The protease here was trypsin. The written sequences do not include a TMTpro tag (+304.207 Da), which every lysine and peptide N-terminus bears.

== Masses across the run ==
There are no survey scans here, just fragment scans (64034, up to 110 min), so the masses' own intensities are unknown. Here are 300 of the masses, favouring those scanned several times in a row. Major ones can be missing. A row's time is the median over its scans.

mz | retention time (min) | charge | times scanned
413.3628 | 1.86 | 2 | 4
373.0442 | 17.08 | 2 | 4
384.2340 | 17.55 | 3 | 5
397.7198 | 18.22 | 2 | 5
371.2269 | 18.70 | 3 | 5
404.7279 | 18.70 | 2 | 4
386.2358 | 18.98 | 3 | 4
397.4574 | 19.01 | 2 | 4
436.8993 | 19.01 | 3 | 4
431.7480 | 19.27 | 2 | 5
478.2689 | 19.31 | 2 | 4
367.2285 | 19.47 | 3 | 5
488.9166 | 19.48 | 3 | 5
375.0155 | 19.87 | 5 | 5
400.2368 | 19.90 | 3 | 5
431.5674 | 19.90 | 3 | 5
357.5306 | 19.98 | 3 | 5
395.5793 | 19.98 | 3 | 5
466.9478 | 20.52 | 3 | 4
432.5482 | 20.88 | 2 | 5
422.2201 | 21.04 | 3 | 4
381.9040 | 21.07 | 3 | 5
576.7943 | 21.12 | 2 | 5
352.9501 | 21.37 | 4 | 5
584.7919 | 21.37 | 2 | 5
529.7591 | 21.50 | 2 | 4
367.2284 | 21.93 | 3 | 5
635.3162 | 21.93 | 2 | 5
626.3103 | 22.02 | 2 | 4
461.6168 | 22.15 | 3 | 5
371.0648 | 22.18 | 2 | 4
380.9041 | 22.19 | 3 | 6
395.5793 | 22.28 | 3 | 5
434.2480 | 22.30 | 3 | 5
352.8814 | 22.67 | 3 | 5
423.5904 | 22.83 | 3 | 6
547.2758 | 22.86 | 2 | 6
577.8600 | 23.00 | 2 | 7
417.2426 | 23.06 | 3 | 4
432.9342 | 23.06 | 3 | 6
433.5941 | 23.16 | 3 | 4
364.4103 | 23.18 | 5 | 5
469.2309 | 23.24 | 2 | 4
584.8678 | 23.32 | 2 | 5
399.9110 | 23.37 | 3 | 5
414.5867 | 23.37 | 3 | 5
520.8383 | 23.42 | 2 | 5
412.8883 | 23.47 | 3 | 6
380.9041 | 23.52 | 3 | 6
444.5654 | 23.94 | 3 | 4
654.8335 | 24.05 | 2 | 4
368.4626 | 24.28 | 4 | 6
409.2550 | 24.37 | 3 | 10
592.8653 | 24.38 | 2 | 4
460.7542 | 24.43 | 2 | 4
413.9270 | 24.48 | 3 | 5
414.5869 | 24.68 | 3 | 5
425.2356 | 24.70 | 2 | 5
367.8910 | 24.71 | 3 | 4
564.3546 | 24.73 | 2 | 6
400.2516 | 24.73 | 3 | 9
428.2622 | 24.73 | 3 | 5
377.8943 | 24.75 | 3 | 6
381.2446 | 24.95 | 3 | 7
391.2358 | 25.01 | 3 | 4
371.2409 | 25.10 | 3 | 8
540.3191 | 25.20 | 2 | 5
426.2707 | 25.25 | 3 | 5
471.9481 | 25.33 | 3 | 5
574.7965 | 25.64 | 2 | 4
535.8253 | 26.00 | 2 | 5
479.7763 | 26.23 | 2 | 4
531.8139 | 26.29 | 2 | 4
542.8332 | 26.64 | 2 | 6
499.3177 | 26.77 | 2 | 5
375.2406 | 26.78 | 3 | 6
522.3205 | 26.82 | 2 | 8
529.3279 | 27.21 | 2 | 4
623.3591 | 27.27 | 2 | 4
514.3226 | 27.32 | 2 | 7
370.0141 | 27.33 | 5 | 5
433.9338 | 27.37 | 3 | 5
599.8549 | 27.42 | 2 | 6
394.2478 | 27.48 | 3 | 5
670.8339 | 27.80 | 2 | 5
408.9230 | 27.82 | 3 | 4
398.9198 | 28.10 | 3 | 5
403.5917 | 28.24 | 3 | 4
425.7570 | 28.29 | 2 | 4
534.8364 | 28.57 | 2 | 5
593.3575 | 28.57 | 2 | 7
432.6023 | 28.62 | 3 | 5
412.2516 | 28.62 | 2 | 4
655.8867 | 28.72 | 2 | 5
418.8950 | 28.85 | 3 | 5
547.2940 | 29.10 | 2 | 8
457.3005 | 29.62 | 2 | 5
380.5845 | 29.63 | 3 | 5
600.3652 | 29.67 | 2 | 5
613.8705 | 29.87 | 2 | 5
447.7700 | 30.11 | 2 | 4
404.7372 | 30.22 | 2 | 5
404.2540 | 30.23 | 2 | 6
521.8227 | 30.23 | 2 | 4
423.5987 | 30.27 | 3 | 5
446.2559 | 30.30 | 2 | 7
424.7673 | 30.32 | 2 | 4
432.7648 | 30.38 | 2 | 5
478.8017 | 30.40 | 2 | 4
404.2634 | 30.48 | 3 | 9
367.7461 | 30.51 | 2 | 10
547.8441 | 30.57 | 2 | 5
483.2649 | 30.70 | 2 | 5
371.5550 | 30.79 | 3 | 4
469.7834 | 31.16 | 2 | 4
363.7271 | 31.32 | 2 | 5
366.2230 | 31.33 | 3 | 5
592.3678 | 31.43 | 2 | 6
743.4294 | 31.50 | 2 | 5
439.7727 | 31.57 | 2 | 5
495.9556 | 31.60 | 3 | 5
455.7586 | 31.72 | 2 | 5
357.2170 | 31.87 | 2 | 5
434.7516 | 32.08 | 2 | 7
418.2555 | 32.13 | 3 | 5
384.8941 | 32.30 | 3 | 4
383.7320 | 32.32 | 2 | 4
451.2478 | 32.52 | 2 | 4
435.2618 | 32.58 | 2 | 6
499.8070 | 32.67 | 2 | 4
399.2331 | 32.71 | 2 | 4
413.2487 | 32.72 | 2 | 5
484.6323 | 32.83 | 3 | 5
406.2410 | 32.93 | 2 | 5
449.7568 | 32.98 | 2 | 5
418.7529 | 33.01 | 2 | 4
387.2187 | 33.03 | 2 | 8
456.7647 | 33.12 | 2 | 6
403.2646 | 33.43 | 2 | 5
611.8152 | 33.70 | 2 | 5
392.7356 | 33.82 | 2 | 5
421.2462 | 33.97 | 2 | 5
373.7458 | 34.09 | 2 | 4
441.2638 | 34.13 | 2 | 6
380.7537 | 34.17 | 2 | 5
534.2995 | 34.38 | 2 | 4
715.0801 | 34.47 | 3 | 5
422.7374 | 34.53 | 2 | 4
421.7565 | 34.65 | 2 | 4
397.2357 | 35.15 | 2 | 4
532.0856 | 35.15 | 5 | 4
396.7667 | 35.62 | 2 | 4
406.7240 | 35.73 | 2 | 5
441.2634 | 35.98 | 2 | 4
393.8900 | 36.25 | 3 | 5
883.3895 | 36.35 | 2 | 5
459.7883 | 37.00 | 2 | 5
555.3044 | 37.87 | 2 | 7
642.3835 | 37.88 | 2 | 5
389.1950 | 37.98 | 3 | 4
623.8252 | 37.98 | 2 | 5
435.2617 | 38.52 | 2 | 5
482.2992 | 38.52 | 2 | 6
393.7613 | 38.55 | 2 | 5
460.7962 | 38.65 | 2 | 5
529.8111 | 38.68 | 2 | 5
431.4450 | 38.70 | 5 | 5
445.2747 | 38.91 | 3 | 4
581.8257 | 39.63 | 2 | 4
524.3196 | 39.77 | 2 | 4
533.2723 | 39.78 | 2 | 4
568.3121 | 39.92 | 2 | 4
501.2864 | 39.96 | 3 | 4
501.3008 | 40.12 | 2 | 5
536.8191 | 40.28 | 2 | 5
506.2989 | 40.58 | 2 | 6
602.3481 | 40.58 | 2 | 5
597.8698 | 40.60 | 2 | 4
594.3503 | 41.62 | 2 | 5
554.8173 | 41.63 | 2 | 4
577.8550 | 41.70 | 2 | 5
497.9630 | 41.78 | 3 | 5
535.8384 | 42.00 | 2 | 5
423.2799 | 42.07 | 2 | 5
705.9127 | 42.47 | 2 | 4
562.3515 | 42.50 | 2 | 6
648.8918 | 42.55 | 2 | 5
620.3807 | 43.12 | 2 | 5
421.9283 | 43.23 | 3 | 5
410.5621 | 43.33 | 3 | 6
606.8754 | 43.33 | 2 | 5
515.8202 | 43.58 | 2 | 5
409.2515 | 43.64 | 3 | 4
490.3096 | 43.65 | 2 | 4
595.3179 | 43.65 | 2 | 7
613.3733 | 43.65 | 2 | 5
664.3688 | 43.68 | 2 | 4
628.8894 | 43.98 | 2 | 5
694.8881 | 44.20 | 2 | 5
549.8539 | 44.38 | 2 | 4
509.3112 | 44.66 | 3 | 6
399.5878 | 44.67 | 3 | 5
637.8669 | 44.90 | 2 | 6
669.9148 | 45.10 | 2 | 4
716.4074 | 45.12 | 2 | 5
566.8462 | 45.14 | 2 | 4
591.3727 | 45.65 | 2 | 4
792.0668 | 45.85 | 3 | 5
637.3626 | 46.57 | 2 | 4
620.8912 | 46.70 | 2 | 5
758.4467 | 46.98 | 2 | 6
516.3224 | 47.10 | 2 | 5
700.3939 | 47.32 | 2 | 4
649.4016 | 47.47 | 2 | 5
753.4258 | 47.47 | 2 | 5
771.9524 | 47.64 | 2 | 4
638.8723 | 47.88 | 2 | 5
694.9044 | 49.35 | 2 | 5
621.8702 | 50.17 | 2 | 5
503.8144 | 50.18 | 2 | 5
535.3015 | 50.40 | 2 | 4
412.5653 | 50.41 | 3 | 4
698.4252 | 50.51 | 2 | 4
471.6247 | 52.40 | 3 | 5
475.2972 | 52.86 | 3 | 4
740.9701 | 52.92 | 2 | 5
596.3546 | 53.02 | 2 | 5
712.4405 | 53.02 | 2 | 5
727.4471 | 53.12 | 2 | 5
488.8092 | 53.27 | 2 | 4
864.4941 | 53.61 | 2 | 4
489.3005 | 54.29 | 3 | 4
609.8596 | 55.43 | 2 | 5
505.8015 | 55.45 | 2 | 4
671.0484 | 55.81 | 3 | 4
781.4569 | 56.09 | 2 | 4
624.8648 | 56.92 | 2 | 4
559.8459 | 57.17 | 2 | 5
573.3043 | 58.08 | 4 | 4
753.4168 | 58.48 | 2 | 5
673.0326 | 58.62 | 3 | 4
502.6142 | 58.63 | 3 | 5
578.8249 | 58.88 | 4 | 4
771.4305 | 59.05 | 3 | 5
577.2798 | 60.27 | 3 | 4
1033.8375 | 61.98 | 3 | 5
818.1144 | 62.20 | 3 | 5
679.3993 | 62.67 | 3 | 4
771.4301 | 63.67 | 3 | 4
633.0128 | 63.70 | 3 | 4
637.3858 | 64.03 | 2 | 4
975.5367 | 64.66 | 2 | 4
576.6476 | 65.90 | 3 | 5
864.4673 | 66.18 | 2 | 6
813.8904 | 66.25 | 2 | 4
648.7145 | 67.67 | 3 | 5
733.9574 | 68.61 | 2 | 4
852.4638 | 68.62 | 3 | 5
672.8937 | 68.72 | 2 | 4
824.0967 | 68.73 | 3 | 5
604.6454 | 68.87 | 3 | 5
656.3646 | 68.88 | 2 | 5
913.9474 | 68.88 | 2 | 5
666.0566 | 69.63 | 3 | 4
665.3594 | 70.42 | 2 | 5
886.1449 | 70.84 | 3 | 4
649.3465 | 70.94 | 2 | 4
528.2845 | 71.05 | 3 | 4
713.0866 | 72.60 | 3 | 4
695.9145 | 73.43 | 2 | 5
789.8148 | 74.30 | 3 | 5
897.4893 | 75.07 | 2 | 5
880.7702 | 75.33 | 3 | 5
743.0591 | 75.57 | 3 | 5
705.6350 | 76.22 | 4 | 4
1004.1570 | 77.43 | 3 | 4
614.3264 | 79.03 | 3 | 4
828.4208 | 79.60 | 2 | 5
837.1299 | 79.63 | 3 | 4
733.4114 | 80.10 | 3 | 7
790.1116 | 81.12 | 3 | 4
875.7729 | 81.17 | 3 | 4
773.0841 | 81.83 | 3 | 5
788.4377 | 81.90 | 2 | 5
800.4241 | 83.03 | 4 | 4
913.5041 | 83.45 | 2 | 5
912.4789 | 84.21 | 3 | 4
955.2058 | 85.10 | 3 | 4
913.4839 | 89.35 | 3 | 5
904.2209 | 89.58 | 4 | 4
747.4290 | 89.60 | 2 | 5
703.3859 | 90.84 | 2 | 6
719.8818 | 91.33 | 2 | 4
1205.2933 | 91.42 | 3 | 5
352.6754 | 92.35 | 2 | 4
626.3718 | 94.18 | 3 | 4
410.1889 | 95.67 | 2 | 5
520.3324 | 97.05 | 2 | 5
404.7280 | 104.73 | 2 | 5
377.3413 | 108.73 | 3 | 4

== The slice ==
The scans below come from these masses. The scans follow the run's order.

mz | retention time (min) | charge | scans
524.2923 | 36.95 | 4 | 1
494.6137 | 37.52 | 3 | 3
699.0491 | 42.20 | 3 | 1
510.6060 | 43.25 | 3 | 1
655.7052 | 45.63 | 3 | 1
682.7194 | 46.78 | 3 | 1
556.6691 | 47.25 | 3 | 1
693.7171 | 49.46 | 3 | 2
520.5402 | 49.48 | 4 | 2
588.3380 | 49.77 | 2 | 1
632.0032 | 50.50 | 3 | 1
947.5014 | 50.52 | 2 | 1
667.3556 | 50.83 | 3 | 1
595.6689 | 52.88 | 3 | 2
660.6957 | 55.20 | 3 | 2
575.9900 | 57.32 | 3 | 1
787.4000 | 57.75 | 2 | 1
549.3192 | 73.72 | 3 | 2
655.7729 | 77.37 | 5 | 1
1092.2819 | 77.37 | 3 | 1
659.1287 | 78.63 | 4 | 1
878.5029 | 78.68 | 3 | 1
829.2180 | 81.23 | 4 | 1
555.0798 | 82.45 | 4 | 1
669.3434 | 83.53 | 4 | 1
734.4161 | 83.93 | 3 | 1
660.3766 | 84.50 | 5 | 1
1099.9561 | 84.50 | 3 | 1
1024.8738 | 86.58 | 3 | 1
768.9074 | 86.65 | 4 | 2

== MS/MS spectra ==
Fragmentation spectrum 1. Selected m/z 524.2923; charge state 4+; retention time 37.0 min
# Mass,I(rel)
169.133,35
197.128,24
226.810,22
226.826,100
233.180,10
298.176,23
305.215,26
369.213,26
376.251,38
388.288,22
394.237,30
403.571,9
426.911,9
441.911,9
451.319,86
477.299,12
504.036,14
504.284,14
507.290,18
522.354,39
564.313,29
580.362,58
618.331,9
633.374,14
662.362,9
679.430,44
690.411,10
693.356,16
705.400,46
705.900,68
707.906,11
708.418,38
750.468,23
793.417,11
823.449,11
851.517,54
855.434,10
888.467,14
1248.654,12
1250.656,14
Rank 1: AMGEM(ox)KNGEAK
Chance of being right: 0.99
Labelled peaks: 305.215 tag ion; 376.251 b1; 451.319 y1; 507.290 b2; 522.354 y2; 564.313 b3; 690.411 y4-18; 693.356 b4; 708.418 y4

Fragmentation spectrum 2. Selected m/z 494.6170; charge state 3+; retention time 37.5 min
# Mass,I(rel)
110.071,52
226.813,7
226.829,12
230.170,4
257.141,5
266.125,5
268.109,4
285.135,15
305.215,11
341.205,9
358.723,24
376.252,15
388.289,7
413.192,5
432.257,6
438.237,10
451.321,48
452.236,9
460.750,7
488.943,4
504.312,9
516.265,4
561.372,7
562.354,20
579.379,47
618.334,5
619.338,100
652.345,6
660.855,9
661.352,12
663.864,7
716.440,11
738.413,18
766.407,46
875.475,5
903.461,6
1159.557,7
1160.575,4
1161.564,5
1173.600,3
Rank 1: AQDFHQK
Chance of being right: 0.99
Labelled peaks: 110.071 H immonium; 257.141 internal FH-28; 266.125 internal HQ; 285.135 internal FH; 305.215 tag ion; 358.723 y3^2+; 376.252 b1; 413.192 internal FHQ; 432.257 y4^2+; 451.321 y1; 452.236 b5^2+; 488.943 p-17^3+; 504.312 b2; 516.265 b6^2+; 561.372 y2-18; 562.354 y2-17; 579.379 y2; 619.338 b3; 716.440 y3; 738.413 a4; 766.407 b4; 875.475 a5; 903.461 b5

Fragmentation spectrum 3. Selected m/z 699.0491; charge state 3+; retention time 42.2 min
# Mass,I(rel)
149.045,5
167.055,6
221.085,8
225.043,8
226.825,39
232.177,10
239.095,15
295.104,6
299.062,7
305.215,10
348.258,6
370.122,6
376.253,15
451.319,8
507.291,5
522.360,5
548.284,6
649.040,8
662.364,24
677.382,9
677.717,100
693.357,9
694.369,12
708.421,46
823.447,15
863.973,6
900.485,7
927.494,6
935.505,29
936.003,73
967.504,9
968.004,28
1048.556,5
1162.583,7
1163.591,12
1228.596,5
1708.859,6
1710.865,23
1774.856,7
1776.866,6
Compared with scan 1, the neutral mass is about 0.99 Da heavier. Shared peaks include that scan's b1, b2, b4, y1, y2 and y4.
Rank 1: AMGEM(ox)KN(deam)GEAK
Chance of being right: 0.99
Labelled peaks: 305.215 tag ion; 348.258 a1; 376.253 b1; 451.319 y1; 507.291 b2; 522.360 y2; 677.717 p-64^3+; 693.357 b4; 694.369 b7^2+; 708.421 y4; 823.447 y5

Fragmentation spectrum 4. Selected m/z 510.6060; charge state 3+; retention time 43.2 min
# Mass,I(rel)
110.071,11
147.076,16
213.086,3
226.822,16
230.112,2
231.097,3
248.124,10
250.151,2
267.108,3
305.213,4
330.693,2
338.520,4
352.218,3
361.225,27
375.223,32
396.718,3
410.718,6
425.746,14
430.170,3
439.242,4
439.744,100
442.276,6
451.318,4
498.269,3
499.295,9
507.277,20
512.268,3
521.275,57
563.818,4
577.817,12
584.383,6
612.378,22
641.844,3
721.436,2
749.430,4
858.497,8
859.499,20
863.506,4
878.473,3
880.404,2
Rank 1: HGLHEYLQTQ
Chance of being right: 0.99
Labelled peaks: 110.071 H immonium; 147.076 y1; 230.112 y2-18; 231.097 y2-17; 248.124 y2; 250.151 b2^2+; 267.108 internal HE; 305.213 tag ion; 375.223 b4^2+; 430.170 internal HEY; 439.744 b5^2+; 442.276 b1; 499.295 b2; 512.268 b6-18^2+; 521.275 b6^2+; 577.817 b7^2+; 584.383 a3; 612.378 b3; 641.844 b8^2+; 878.473 b5

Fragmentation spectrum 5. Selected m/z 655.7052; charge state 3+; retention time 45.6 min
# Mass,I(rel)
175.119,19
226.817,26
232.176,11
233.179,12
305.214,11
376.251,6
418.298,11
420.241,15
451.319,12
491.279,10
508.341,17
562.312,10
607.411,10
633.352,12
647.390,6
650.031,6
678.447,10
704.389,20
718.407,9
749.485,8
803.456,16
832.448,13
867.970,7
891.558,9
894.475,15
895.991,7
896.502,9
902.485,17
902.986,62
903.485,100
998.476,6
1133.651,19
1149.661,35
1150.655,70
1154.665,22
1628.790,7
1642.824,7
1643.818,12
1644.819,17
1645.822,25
Rank 1: LEGNNPAGSVKDR
Chance of being right: 0.90
Labelled peaks: 175.119 y1; 305.214 tag ion; 418.298 b1; 650.031 p-17^3+; 718.407 b4; 832.448 b5; 895.991 b12^2+; 1133.651 y8
Likely also present: DAAAAVGK/2 at m/z 655.90, with 451.319 y1; 491.279 b2; 508.341 y2; 562.312 b3; 607.411 y3; 633.352 b4; 678.447 y4; 704.389 b5; 749.485 y5; 803.456 b6; 891.558 y7

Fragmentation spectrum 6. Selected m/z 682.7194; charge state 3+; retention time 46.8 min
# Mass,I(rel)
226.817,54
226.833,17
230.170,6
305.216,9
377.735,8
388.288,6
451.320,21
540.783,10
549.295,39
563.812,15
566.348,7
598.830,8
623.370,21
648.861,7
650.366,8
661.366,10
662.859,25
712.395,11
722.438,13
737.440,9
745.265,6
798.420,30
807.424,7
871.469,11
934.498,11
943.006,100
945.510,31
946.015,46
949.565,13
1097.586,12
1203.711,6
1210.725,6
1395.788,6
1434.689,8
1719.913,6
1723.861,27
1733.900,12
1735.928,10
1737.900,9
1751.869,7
Rank 1: GHVRPMDVQVGDK
Chance of being right: 0.99
Labelled peaks: 305.216 tag ion; 377.735 b4^2+; 451.320 y1; 540.783 b7-17^2+; 549.295 b7^2+; 566.348 y2; 598.830 b8^2+; 623.370 y3; 662.859 b9^2+; 712.395 b10^2+; 722.438 y4; 737.440 b4-17; 798.420 b12^2+; 949.565 y6; 1097.586 b7

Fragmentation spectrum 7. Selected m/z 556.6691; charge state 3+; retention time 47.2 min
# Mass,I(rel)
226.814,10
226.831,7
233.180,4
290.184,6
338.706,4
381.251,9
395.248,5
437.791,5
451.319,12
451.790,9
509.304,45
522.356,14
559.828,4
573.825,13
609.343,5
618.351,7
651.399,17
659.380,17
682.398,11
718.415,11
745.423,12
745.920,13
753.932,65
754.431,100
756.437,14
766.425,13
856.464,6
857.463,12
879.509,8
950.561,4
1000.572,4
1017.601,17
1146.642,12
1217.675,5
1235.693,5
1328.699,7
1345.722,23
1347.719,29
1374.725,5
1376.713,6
Rank 1: RSQILDEAK
Chance of being right: 0.99
Labelled peaks: 338.706 b3^2+; 395.248 b4^2+; 451.319 y1; 451.790 b5^2+; 509.304 b6^2+; 522.356 y2; 573.825 b7^2+; 609.343 b8^2+; 651.399 y3; 659.380 b3-17; 766.425 y4; 879.509 y5; 1000.572 b6-17; 1017.601 b6; 1146.642 b7; 1217.675 b8

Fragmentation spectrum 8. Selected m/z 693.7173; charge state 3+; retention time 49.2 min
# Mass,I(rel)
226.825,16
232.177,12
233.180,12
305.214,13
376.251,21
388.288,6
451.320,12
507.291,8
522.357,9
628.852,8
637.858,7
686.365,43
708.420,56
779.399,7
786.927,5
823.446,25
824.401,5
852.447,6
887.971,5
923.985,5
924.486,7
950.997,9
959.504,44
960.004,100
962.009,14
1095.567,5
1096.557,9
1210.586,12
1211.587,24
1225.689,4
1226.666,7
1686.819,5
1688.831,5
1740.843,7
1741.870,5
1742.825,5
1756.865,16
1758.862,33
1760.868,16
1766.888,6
Compared with scan 3, the neutral mass is about 16.00 Da lighter. Recurring here: that scan's b1, b2, y1, y2, y4 and y5. Moved by the same mass, divided by the ion's charge: scan 3's b7^2+ to 686.365.
Rank 1: AMGEMKN(deam)GEAK
Chance of being right: 0.99
Labelled peaks: 305.214 tag ion; 376.251 b1; 451.320 y1; 507.291 b2; 522.357 y2; 628.852 b6^2+; 686.365 b7^2+; 708.420 y4; 779.399 b9^2+; 786.927 y9^2+; 823.446 y5; 824.401 b5; 852.447 y10^2+

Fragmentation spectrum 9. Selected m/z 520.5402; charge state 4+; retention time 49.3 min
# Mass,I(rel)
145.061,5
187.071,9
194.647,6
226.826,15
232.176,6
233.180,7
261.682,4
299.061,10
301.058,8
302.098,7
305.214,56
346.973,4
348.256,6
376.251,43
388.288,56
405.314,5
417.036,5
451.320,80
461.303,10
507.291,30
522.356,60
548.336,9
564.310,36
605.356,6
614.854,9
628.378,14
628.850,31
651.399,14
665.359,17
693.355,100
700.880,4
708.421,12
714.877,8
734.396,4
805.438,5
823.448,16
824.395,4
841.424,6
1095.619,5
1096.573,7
The same neutral mass as scan 8, at another charge and at about the same time. Shared peaks include that scan's b1, b2, b5, b6^2+, y1, y2, y4 and y5.
Rank 1: AMGEMKN(deam)GEAK
Chance of being right: 0.99
Labelled peaks: 187.071 internal GE; 261.682 y2^2+; 302.098 internal N(deam)GE; 305.214 tag ion; 348.256 a1; 376.251 b1; 451.320 y1; 507.291 b2; 522.356 y2; 548.336 internal KN(deam); 564.310 b3; 605.356 internal KN(deam)G; 628.378 y6^2+; 628.850 b6^2+; 651.399 y3; 665.359 a4; 693.355 b4; 708.421 y4; 714.877 b8^2+; 734.396 internal KN(deam)GE; 805.438 y5-18; 823.448 y5; 824.395 b5

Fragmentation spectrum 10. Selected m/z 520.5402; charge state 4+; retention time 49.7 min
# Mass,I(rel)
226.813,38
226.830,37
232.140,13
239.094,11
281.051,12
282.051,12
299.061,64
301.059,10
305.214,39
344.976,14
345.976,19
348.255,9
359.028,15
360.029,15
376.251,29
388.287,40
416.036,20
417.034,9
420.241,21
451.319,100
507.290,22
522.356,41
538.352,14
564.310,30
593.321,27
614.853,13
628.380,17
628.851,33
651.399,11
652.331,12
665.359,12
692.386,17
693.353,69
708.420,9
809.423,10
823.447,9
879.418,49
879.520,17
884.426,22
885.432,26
The same precursor as scan 9 and at about the same time. Shared peaks include that scan's b4, b6^2+, y1, y2, y3, y4, y5 and y6^2+.
Rank 1: AMGEMKN(deam)GEAK
Chance of being right: 0.99
Labelled peaks: 305.214 tag ion; 348.255 a1; 376.251 b1; 451.319 y1; 507.290 b2; 522.356 y2; 564.310 b3; 628.380 y6^2+; 628.851 b6^2+; 651.399 y3; 665.359 a4; 693.353 b4; 708.420 y4; 823.447 y5

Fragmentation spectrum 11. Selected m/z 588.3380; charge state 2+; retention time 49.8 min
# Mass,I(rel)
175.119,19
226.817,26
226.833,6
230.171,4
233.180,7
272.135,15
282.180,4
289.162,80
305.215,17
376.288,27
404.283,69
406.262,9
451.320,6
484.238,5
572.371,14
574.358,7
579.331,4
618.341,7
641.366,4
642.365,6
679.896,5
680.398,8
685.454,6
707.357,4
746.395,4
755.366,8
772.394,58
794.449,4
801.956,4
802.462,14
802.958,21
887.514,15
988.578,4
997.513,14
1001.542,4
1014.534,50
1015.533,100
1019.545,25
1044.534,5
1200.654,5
Rank 1: VPALSDNR
Chance of being right: 0.99
Labelled peaks: 175.119 y1; 272.135 y2-17; 282.180 internal PAL; 289.162 y2; 305.215 tag ion; 376.288 a1; 404.283 b1; 484.238 internal PALSD; 572.371 b3; 579.331 p-18^2+; 685.454 b4; 755.366 y7-17; 772.394 y7; 887.514 b6

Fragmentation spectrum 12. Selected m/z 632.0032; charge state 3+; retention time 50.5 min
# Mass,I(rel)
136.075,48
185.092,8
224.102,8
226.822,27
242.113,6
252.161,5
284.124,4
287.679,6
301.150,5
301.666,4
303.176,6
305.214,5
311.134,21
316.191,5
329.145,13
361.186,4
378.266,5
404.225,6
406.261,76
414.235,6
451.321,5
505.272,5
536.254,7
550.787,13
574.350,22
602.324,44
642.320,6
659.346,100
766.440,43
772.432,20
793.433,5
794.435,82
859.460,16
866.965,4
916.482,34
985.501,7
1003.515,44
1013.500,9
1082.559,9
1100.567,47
Rank 1: TPAGYPSGSLGPTTAGR
Chance of being right: 0.99
Labelled peaks: 136.075 Y immonium; 185.092 internal PS; 224.102 internal PSG-18; 242.113 internal PSG; 301.666 y6^2+; 303.176 y3; 305.214 tag ion; 329.145 internal PSGS; 378.266 a1; 404.225 y4; 406.261 b1; 505.272 y5; 550.787 y12^2+; 574.350 b3; 602.324 y6; 642.320 y7-17; 659.346 y7; 766.440 a5; 772.432 y8; 794.435 b5; 859.460 y9; 916.482 y10; 985.501 y11-18; 1003.515 y11; 1082.559 y12-18; 1100.567 y12

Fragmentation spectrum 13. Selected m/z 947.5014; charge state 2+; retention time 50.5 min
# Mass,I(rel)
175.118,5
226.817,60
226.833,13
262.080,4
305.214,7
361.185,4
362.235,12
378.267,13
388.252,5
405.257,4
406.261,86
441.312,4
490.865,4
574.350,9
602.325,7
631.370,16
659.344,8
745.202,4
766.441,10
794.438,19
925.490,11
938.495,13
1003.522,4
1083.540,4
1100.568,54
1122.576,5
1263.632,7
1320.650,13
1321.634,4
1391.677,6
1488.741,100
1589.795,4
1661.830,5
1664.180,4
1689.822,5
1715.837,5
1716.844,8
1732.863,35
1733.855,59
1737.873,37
The same neutral mass as scan 12, at another charge and at about the same time. Recurring here: scan 12's b1, b3, b5, y6, y7, y11 and y12.
Rank 1: TPAGYPSGSLGPTTAGR
Chance of being right: 0.99
Labelled peaks: 175.118 y1; 305.214 tag ion; 378.267 a1; 406.261 b1; 574.350 b3; 602.325 y6; 631.370 b4; 659.344 y7; 766.441 a5; 794.438 b5; 938.495 p-18^2+; 1003.522 y11; 1083.540 y12-17; 1100.568 y12; 1122.576 b9; 1263.632 y13; 1320.650 y14; 1391.677 y15; 1488.741 y16

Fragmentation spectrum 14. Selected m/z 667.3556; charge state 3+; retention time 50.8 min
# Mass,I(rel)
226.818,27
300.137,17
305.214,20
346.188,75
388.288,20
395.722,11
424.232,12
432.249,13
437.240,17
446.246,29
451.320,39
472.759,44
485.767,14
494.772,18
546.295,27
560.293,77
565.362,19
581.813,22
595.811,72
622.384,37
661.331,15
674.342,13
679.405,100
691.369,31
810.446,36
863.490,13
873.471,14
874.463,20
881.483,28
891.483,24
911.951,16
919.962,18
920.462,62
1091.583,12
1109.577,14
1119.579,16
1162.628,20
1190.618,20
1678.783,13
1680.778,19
Rank 1: RDDVTPMAMGGNK
Chance of being right: 0.99
Labelled peaks: 300.137 internal PMA; 305.214 tag ion; 346.188 b3^2+; 395.722 b4^2+; 437.240 b5-18^2+; 446.246 b5^2+; 451.320 y1; 485.767 b6-18^2+; 494.772 b6^2+; 560.293 b7^2+; 565.362 y2; 595.811 b8^2+; 622.384 y3; 661.331 b9^2+; 674.342 b3-17; 679.405 y4; 691.369 b3; 810.446 y5; 863.490 a5; 873.471 b5-18; 874.463 b5-17; 881.483 y6; 891.483 b5; 1091.583 a7; 1109.577 y8; 1119.579 b7; 1162.628 a8; 1190.618 b8

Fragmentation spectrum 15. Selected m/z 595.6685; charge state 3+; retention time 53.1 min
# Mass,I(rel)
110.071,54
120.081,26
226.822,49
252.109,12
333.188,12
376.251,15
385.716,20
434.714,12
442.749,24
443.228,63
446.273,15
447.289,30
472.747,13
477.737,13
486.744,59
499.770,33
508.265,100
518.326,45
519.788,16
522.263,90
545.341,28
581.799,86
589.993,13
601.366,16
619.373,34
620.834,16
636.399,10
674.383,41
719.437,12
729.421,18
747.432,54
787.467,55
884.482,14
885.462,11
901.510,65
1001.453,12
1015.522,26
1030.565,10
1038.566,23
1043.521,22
Rank 1: AAATQHNLEVLASR
Chance of being right: 0.99
Labelled peaks: 110.071 H immonium; 252.109 internal HN; 333.188 y3; 376.251 b1; 442.749 b6^2+; 446.273 y4; 447.289 b2; 499.770 b7^2+; 518.326 b3; 519.788 y9^2+; 545.341 y5; 589.993 p-17^3+; 601.366 b4-18; 619.373 b4; 620.834 b9^2+; 674.383 y6; 719.437 a5; 729.421 b5-18; 747.432 b5; 787.467 y7; 901.510 y8; 1038.566 y9

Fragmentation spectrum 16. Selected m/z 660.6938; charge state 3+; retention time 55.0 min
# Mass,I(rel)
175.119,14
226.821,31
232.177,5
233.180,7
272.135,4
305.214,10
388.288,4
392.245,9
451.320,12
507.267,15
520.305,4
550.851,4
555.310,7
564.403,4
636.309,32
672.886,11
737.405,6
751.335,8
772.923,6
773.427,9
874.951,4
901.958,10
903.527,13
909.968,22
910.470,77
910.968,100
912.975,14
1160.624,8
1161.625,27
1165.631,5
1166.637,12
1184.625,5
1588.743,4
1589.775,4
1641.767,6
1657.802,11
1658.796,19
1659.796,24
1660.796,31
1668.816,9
Rank 1: SYLKEDEAFNR
Chance of being right: 0.99
Labelled peaks: 175.119 y1; 272.135 y2-17; 305.214 tag ion; 392.245 b1; 507.267 y4; 550.851 b4^2+; 555.310 b2; 636.309 y5; 672.886 b6^2+; 737.405 b7^2+; 751.335 y6; 772.923 b8^2+; 773.427 b8^2+ isotope

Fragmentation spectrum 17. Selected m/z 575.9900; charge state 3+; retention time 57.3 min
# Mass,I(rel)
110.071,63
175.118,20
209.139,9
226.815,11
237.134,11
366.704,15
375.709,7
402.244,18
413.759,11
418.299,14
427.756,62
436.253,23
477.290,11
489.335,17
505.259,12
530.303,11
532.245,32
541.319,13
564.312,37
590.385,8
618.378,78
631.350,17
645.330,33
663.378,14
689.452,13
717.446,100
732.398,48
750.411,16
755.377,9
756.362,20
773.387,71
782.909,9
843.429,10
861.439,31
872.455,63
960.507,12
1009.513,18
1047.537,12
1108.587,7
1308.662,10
Rank 1: IAEVHVQLGQGDR
Chance of being right: 0.99
Labelled peaks: 110.071 H immonium; 175.118 y1; 209.139 internal VH-28; 237.134 internal VH; 418.299 b1; 427.756 b5^2+; 477.290 b6^2+; 489.335 b2; 505.259 y9^2+; 532.245 y5; 541.319 b7^2+; 590.385 a3; 618.378 b3; 645.330 y6; 689.452 a4; 717.446 b4; 755.377 y7-18; 756.362 y7-17; 773.387 y7; 872.455 y8; 1009.513 y9; 1108.587 y10; 1308.662 y12
Likely also present: M(ox)QVSVETTQGLGR/3 at m/z 575.97, with 402.244 y4; 530.303 y5; 631.350 y6; 732.398 y7; 861.439 y8; 960.507 y9; 1047.537 y10

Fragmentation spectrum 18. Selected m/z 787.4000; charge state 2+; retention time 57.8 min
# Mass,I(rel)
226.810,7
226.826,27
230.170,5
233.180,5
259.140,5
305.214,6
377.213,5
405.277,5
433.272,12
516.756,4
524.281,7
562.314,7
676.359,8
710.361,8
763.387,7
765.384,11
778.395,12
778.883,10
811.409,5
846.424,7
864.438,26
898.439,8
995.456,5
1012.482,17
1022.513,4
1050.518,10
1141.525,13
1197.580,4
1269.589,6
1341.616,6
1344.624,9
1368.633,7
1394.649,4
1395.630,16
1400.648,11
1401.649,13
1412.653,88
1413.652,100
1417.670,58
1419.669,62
Rank 1: QENSTWFTTR
Chance of being right: 0.99
Labelled peaks: 259.140 y2-17; 305.214 tag ion; 377.213 y3; 405.277 a1; 433.272 b1; 524.281 y4; 562.314 b2; 676.359 b3; 710.361 y5; 763.387 b4; 778.395 p-18^2+; 778.883 p-17^2+; 811.409 y6; 846.424 b5-18; 864.438 b5; 898.439 y7; 995.456 y8-17; 1012.482 y8; 1022.513 a6; 1050.518 b6; 1141.525 y9; 1197.580 b7

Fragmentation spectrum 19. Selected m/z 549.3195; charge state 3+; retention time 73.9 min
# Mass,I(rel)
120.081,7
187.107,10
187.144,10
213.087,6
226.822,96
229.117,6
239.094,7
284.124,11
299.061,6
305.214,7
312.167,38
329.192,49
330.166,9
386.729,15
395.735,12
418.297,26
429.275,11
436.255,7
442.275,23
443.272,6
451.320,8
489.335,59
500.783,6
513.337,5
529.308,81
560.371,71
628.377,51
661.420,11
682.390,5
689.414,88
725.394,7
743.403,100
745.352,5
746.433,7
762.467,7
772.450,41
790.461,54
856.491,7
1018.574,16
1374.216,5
Rank 1: LAAETIDVSLPGR
Chance of being right: 0.99
Labelled peaks: 187.107 internal VS; 229.117 internal ID; 305.214 tag ion; 312.167 y3-17; 329.192 y3; 330.166 internal TID; 418.297 b1; 442.275 y4; 489.335 b2; 529.308 y5; 560.371 b3; 628.377 y6; 661.420 a4; 689.414 b4; 725.394 y7-18; 743.403 y7; 762.467 a5; 772.450 b5-18; 790.461 b5; 856.491 y8; 1018.574 b7

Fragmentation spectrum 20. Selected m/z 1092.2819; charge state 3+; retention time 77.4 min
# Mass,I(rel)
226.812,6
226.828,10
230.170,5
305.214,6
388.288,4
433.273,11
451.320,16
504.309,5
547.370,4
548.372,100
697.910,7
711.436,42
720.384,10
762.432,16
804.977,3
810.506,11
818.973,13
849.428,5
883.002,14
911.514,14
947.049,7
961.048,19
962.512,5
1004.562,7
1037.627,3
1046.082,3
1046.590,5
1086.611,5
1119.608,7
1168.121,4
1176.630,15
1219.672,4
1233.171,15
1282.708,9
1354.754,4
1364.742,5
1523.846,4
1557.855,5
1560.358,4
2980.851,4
Rank 1: QATDELKEIQGVSTENLVYPK
Chance of being right: 0.99
Labelled peaks: 305.214 tag ion; 433.273 b1; 451.320 y1; 504.309 b2; 548.372 y2; 697.910 b7^2+; 711.436 y3; 720.384 b4; 762.432 b8^2+; 810.506 y4; 818.973 b9^2+; 849.428 b5; 883.002 b10^2+; 911.514 b11^2+; 961.048 b12^2+; 962.512 b6; 1004.562 b13^2+; 1037.627 y6; 1046.082 b14-18^2+; 1046.590 b14-18^2+ isotope; 1086.611 p-17^3+; 1119.608 b15^2+; 1168.121 b16-17^2+; 1176.630 b16^2+; 1233.171 b17^2+; 1282.708 b18^2+; 1354.754 y9; 1523.846 b8

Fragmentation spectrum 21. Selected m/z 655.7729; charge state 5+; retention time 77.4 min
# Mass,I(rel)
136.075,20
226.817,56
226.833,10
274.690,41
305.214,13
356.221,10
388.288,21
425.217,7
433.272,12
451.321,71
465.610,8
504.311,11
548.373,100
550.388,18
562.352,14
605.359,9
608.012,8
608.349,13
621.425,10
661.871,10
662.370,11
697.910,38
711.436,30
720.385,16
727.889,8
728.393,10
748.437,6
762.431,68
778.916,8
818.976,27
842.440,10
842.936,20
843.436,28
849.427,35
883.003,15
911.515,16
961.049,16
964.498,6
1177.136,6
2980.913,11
Same neutral mass as scan 20, in a different charge state and at about the same time. Shared peaks include scan 20's b8^2+, b9^2+, b10^2+, b11^2+, b12^2+, y1, y2 and y3.
Rank 1: QATDELKEIQGVSTENLVYPK
Chance of being right: 0.99
Labelled peaks: 136.075 Y immonium; 274.690 y2^2+; 305.214 tag ion; 356.221 y3^2+; 433.272 b1; 451.321 y1; 504.311 b2; 548.373 y2; 562.352 internal KE; 605.359 b3; 697.910 b7^2+; 711.436 y3; 720.385 b4; 762.431 b8^2+; 818.976 b9^2+; 849.427 b5; 883.003 b10^2+; 911.515 b11^2+; 961.049 b12^2+

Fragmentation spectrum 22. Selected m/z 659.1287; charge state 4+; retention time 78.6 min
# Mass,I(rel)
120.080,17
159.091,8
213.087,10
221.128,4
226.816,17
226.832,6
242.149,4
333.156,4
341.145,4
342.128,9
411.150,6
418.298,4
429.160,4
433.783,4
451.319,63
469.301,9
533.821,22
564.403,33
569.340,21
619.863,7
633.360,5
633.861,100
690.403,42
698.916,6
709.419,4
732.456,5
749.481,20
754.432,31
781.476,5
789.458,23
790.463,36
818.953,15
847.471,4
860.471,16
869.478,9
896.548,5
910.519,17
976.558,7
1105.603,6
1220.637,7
Rank 1: EKAEAELQETFGQLK
Chance of being right: 0.99
Labelled peaks: 120.080 F immonium; 242.149 internal LQ; 333.156 internal FGQ; 433.783 b2^2+; 451.319 y1; 469.301 b3^2+; 533.821 b4^2+; 564.403 y2; 569.340 b5^2+; 633.861 b6^2+; 690.403 b7^2+; 732.456 y4-17; 749.481 y4; 754.432 b8^2+; 818.953 b9^2+; 860.471 b10-18^2+; 869.478 b10^2+; 896.548 y5

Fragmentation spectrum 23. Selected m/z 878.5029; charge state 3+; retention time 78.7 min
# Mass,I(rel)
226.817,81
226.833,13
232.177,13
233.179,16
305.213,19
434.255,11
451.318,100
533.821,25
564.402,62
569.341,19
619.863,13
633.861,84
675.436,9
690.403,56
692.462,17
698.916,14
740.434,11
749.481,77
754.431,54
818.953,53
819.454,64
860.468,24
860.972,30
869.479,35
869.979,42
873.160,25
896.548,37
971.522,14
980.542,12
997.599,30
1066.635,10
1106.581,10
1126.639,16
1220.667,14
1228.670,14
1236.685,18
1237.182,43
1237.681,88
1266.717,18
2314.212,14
Same neutral mass as scan 22, at another charge and at about the same time. Recurring here: that scan's b7^2+, b8^2+, b9^2+, b10^2+, y1, y2, y4 and y5.
Rank 1: EKAEAELQETFGQLK
Chance of being right: 0.99
Labelled peaks: 305.213 tag ion; 434.255 b1; 451.318 y1; 533.821 b4^2+; 564.402 y2; 569.341 b5^2+; 633.861 b6^2+; 675.436 y3-17; 690.403 b7^2+; 692.462 y3; 749.481 y4; 754.431 b8^2+; 818.953 b9^2+; 819.454 b9^2+ isotope; 860.468 b10-18^2+; 860.972 b10-18^2+ isotope; 869.479 b10^2+; 869.979 b10^2+ isotope; 896.548 y5; 971.522 b12^2+; 997.599 y6; 1066.635 b4; 1126.639 y7; 1236.685 y8-18; 1237.681 y8-17; 1266.717 b6

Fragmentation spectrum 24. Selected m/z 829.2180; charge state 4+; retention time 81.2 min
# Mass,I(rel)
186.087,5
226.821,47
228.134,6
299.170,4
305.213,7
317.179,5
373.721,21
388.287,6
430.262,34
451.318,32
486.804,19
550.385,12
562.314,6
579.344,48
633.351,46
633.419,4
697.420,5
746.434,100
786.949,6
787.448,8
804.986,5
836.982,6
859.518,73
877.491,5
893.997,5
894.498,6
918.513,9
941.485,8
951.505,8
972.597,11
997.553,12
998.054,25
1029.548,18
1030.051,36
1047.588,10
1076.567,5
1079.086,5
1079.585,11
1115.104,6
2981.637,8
Rank 1: AEGALLINAVGVDDVKQADEM(ox)VK
Chance of being right: 0.99
Labelled peaks: 186.087 internal NA; 228.134 internal IN; 299.170 internal INA; 305.213 tag ion; 451.318 y1; 550.385 y2; 562.314 b3; 633.351 b4; 633.419 y3-64; 697.420 y3; 746.434 b5; 786.949 y8^2+; 787.448 y8^2+ isotope; 859.518 b6; 877.491 y5-64; 893.997 y10^2+; 894.498 y19^3+; 941.485 y5; 951.505 y11^2+; 972.597 b7; 997.553 y13-64^2+; 998.054 y13-64^2+ isotope; 1029.548 y13^2+; 1030.051 y13^2+ isotope; 1079.086 y14^2+; 1079.585 y14^2+ isotope

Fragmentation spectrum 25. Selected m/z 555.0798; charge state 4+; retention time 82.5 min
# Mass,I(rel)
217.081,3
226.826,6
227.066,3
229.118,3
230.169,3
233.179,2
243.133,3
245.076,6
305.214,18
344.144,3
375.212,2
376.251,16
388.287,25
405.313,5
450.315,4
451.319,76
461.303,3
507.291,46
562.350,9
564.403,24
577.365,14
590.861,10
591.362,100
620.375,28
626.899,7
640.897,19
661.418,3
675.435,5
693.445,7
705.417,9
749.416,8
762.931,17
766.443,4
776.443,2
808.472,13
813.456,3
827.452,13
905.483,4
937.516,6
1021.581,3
Rank 1: AMIEKVEDELK
Chance of being right: 0.99
Labelled peaks: 217.081 internal ED-28; 227.066 internal ED-18; 229.118 internal VE; 243.133 internal IE; 245.076 internal ED; 305.214 tag ion; 344.144 internal VED; 376.251 b1; 451.319 y1; 507.291 b2; 562.350 internal EK; 564.403 y2; 591.362 b5^2+; 620.375 b3; 640.897 b6^2+; 661.418 internal EKV; 675.435 y3-18; 693.445 y3; 705.417 b7^2+; 749.416 b4; 762.931 b8^2+; 776.443 internal KVED; 808.472 y4; 827.452 b9^2+; 937.516 y5

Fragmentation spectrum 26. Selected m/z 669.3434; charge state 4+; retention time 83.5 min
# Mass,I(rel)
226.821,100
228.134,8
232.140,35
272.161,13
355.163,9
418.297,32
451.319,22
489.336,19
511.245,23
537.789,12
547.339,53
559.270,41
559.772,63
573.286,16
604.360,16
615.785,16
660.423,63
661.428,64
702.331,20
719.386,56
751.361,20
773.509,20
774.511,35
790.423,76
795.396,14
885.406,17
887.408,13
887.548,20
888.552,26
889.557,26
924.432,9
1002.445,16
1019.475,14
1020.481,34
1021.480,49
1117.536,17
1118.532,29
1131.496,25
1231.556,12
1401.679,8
Rank 1: LADDALNGVTGLVEYHEHFNR
Chance of being right: 0.99
Labelled peaks: 272.161 internal TGL; 418.297 b1; 489.336 b2; 573.286 y4; 604.360 b3; 615.785 y9^2+; 702.331 y5; 719.386 b4; 751.361 y12^2+; 790.423 b5; 1002.445 y7; 1131.496 y8
Likely also present: LELINPPEEAFVDGR/3 at m/z 668.36, with 232.140 y2; 547.339 b2; 660.423 b3; 773.509 b4; 887.548 b5; 1019.475 y9

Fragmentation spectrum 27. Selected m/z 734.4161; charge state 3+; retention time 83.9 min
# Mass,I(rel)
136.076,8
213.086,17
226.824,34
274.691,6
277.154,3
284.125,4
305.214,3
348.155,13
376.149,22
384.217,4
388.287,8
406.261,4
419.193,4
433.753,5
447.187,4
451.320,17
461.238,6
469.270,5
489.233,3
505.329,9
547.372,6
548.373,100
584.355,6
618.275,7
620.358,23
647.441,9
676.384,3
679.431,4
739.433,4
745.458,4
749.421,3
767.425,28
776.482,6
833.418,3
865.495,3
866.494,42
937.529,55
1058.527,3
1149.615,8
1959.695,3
Rank 1: TVDFVAPDYIEVPK
Chance of being right: 0.99
Labelled peaks: 136.076 Y immonium; 213.086 internal PD; 274.691 y2^2+; 277.154 internal YI; 284.125 internal APD; 305.214 tag ion; 376.149 internal PDY; 406.261 b1; 447.187 internal APDY; 451.320 y1; 461.238 internal VDFV; 489.233 internal PDYI; 505.329 b2; 548.373 y2; 618.275 internal PDYIE; 620.358 b3; 647.441 y3; 739.433 a4; 749.421 b4-18; 767.425 b4; 776.482 y4; 866.494 b5; 937.529 b6; 1149.615 b8

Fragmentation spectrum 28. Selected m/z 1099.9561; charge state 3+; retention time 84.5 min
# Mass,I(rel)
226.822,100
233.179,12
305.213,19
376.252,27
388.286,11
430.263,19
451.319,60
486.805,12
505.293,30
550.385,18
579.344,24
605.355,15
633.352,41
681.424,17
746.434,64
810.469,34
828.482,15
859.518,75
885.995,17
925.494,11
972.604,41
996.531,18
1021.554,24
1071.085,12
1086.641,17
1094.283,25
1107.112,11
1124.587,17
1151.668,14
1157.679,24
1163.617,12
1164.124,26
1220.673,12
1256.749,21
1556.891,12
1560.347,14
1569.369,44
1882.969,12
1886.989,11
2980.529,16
Relative to scan 24, this peptide measures about 16.00 Da lighter. Recurring here: that scan's b4, b5, b6, b7, y1 and y2. Shifted by that mass, divided by the ion's charge: scan 24's y3 to 681.424, y5 to 925.494, y10^2+ to 885.995, y13^2+ to 1021.554, y14^2+ to 1071.085.
Rank 1: AEGALLINAVGVDDVKQADEMVK
Chance of being right: 0.99
Labelled peaks: 305.213 tag ion; 376.252 b1; 451.319 y1; 505.293 b2; 550.385 y2; 605.355 a4; 633.352 b4; 681.424 y3; 746.434 b5; 810.469 y4; 828.482 y9^2+; 859.518 b6; 885.995 y10^2+; 925.494 y5; 972.604 b7; 996.531 y6; 1021.554 y13^2+; 1071.085 y14^2+; 1086.641 b8; 1094.283 p-17^3+; 1124.587 y7; 1151.668 b17^2+; 1157.679 b9; 1163.617 y16^2+; 1164.124 y16^2+ isotope; 1256.749 b10; 1556.891 y8

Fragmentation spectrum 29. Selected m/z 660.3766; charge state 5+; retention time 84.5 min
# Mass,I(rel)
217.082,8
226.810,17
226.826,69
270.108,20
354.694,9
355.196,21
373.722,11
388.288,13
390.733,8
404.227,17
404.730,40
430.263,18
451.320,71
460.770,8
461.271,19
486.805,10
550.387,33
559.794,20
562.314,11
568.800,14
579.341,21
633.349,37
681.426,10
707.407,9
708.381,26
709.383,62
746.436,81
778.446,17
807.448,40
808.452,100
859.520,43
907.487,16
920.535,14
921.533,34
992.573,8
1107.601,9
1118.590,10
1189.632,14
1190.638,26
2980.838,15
The same neutral mass as scan 28, in a different charge state and at about the same time. Shared peaks include scan 28's b4, b5, b6, y1, y2 and y3.
Rank 1: AEGALLINAVGVDDVKQADEMVK
Chance of being right: 0.90
Labelled peaks: 451.320 y1; 550.387 y2; 562.314 b3; 633.349 b4; 681.426 y3; 746.436 b5; 859.520 b6; 907.487 y5-18

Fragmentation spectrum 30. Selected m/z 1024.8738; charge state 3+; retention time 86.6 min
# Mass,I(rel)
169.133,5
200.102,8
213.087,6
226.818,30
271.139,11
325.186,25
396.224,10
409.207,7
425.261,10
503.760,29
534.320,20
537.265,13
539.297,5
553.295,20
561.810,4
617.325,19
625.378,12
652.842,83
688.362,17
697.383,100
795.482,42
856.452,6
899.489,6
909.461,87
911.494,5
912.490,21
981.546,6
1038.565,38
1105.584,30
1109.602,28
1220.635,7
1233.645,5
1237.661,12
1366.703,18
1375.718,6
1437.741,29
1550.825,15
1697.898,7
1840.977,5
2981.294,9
Rank 1: GTAYPDPVQAAFIAEQAGADGITVHLR
Chance of being right: 0.99
Labelled peaks: 200.102 internal QA; 213.087 internal PD; 271.139 internal QAA; 325.186 internal PVQ; 396.224 internal PVQA; 409.207 internal PDPV; 425.261 y3; 534.320 b3; 537.265 internal PDPVQ; 625.378 y5; 697.383 b4; 795.482 y7; 909.461 b6; 981.546 y9; 1038.565 y10; 1105.584 b8; 1109.602 y11; 1220.635 y12-17; 1233.645 b9; 1237.661 y12; 1366.703 y13; 1375.718 b11; 1437.741 y14; 1550.825 y15; 1697.898 y16

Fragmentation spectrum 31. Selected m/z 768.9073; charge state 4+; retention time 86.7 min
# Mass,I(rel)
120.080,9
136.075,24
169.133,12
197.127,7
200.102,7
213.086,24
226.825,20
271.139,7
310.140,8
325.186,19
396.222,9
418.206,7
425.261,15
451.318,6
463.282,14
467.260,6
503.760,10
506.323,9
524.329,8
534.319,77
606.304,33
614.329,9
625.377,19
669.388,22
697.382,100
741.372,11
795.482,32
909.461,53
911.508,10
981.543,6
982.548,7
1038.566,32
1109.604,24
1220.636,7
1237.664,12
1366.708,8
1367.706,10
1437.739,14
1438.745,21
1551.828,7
Same neutral mass as scan 30, in a different charge state and at about the same time. Recurring here: scan 30's y5, y7, y9, y10, y11, y12, y13 and y14.
Rank 1: GTAYPDPVQAAFIAEQAGADGITVHLR
Chance of being right: 0.99
Labelled peaks: 120.080 F immonium; 136.075 Y immonium; 169.133 internal PV-28; 197.127 internal PV; 200.102 internal QA; 213.086 internal PD; 271.139 internal QAA; 310.140 internal PDP; 325.186 internal PVQ; 396.222 internal PVQA; 418.206 internal QAAF; 425.261 y3; 463.282 b2; 467.260 internal PVQAA; 506.323 a3; 524.329 y4; 534.319 b3; 614.329 internal PVQAAF; 625.377 y5; 669.388 a4; 697.382 b4; 795.482 y7; 909.461 b6; 981.543 y9; 982.548 y9 isotope; 1038.566 y10; 1109.604 y11; 1220.636 y12-17; 1237.664 y12; 1366.708 y13; 1367.706 y13 isotope; 1437.739 y14; 1438.745 y14 isotope

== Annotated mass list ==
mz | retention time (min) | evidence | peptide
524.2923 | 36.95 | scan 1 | AMGEM(ox)KNGEAK
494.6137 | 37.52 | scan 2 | AQDFHQK
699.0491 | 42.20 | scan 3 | AMGEM(ox)KN(deam)GEAK
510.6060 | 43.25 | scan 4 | HGLHEYLQTQ
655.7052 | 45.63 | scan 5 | LEGNNPAGSVKDR
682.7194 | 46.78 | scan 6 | GHVRPMDVQVGDK
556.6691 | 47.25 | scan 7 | RSQILDEAK
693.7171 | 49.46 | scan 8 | AMGEMKN(deam)GEAK
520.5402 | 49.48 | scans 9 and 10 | AMGEMKN(deam)GEAK
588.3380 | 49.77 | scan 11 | VPALSDNR
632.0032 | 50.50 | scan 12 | TPAGYPSGSLGPTTAGR
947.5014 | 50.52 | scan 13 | TPAGYPSGSLGPTTAGR
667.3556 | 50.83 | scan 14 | RDDVTPMAMGGNK
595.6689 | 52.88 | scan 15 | AAATQHNLEVLASR
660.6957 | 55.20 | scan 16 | SYLKEDEAFNR
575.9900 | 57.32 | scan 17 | IAEVHVQLGQGDR
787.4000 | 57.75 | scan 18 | QENSTWFTTR
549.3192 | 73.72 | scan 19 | LAAETIDVSLPGR
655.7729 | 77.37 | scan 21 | QATDELKEIQGVSTENLVYPK
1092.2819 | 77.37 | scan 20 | QATDELKEIQGVSTENLVYPK
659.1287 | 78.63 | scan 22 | EKAEAELQETFGQLK
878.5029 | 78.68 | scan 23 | EKAEAELQETFGQLK
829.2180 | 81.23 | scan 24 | AEGALLINAVGVDDVKQADEM(ox)VK
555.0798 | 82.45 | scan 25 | AMIEKVEDELK
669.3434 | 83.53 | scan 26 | LADDALNGVTGLVEYHEHFNR
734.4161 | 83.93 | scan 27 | TVDFVAPDYIEVPK
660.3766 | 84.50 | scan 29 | AEGALLINAVGVDDVKQADEMVK
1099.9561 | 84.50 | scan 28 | AEGALLINAVGVDDVKQADEMVK
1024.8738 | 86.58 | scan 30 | GTAYPDPVQAAFIAEQAGADGITVHLR
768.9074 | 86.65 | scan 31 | GTAYPDPVQAAFIAEQAGADGITVHLR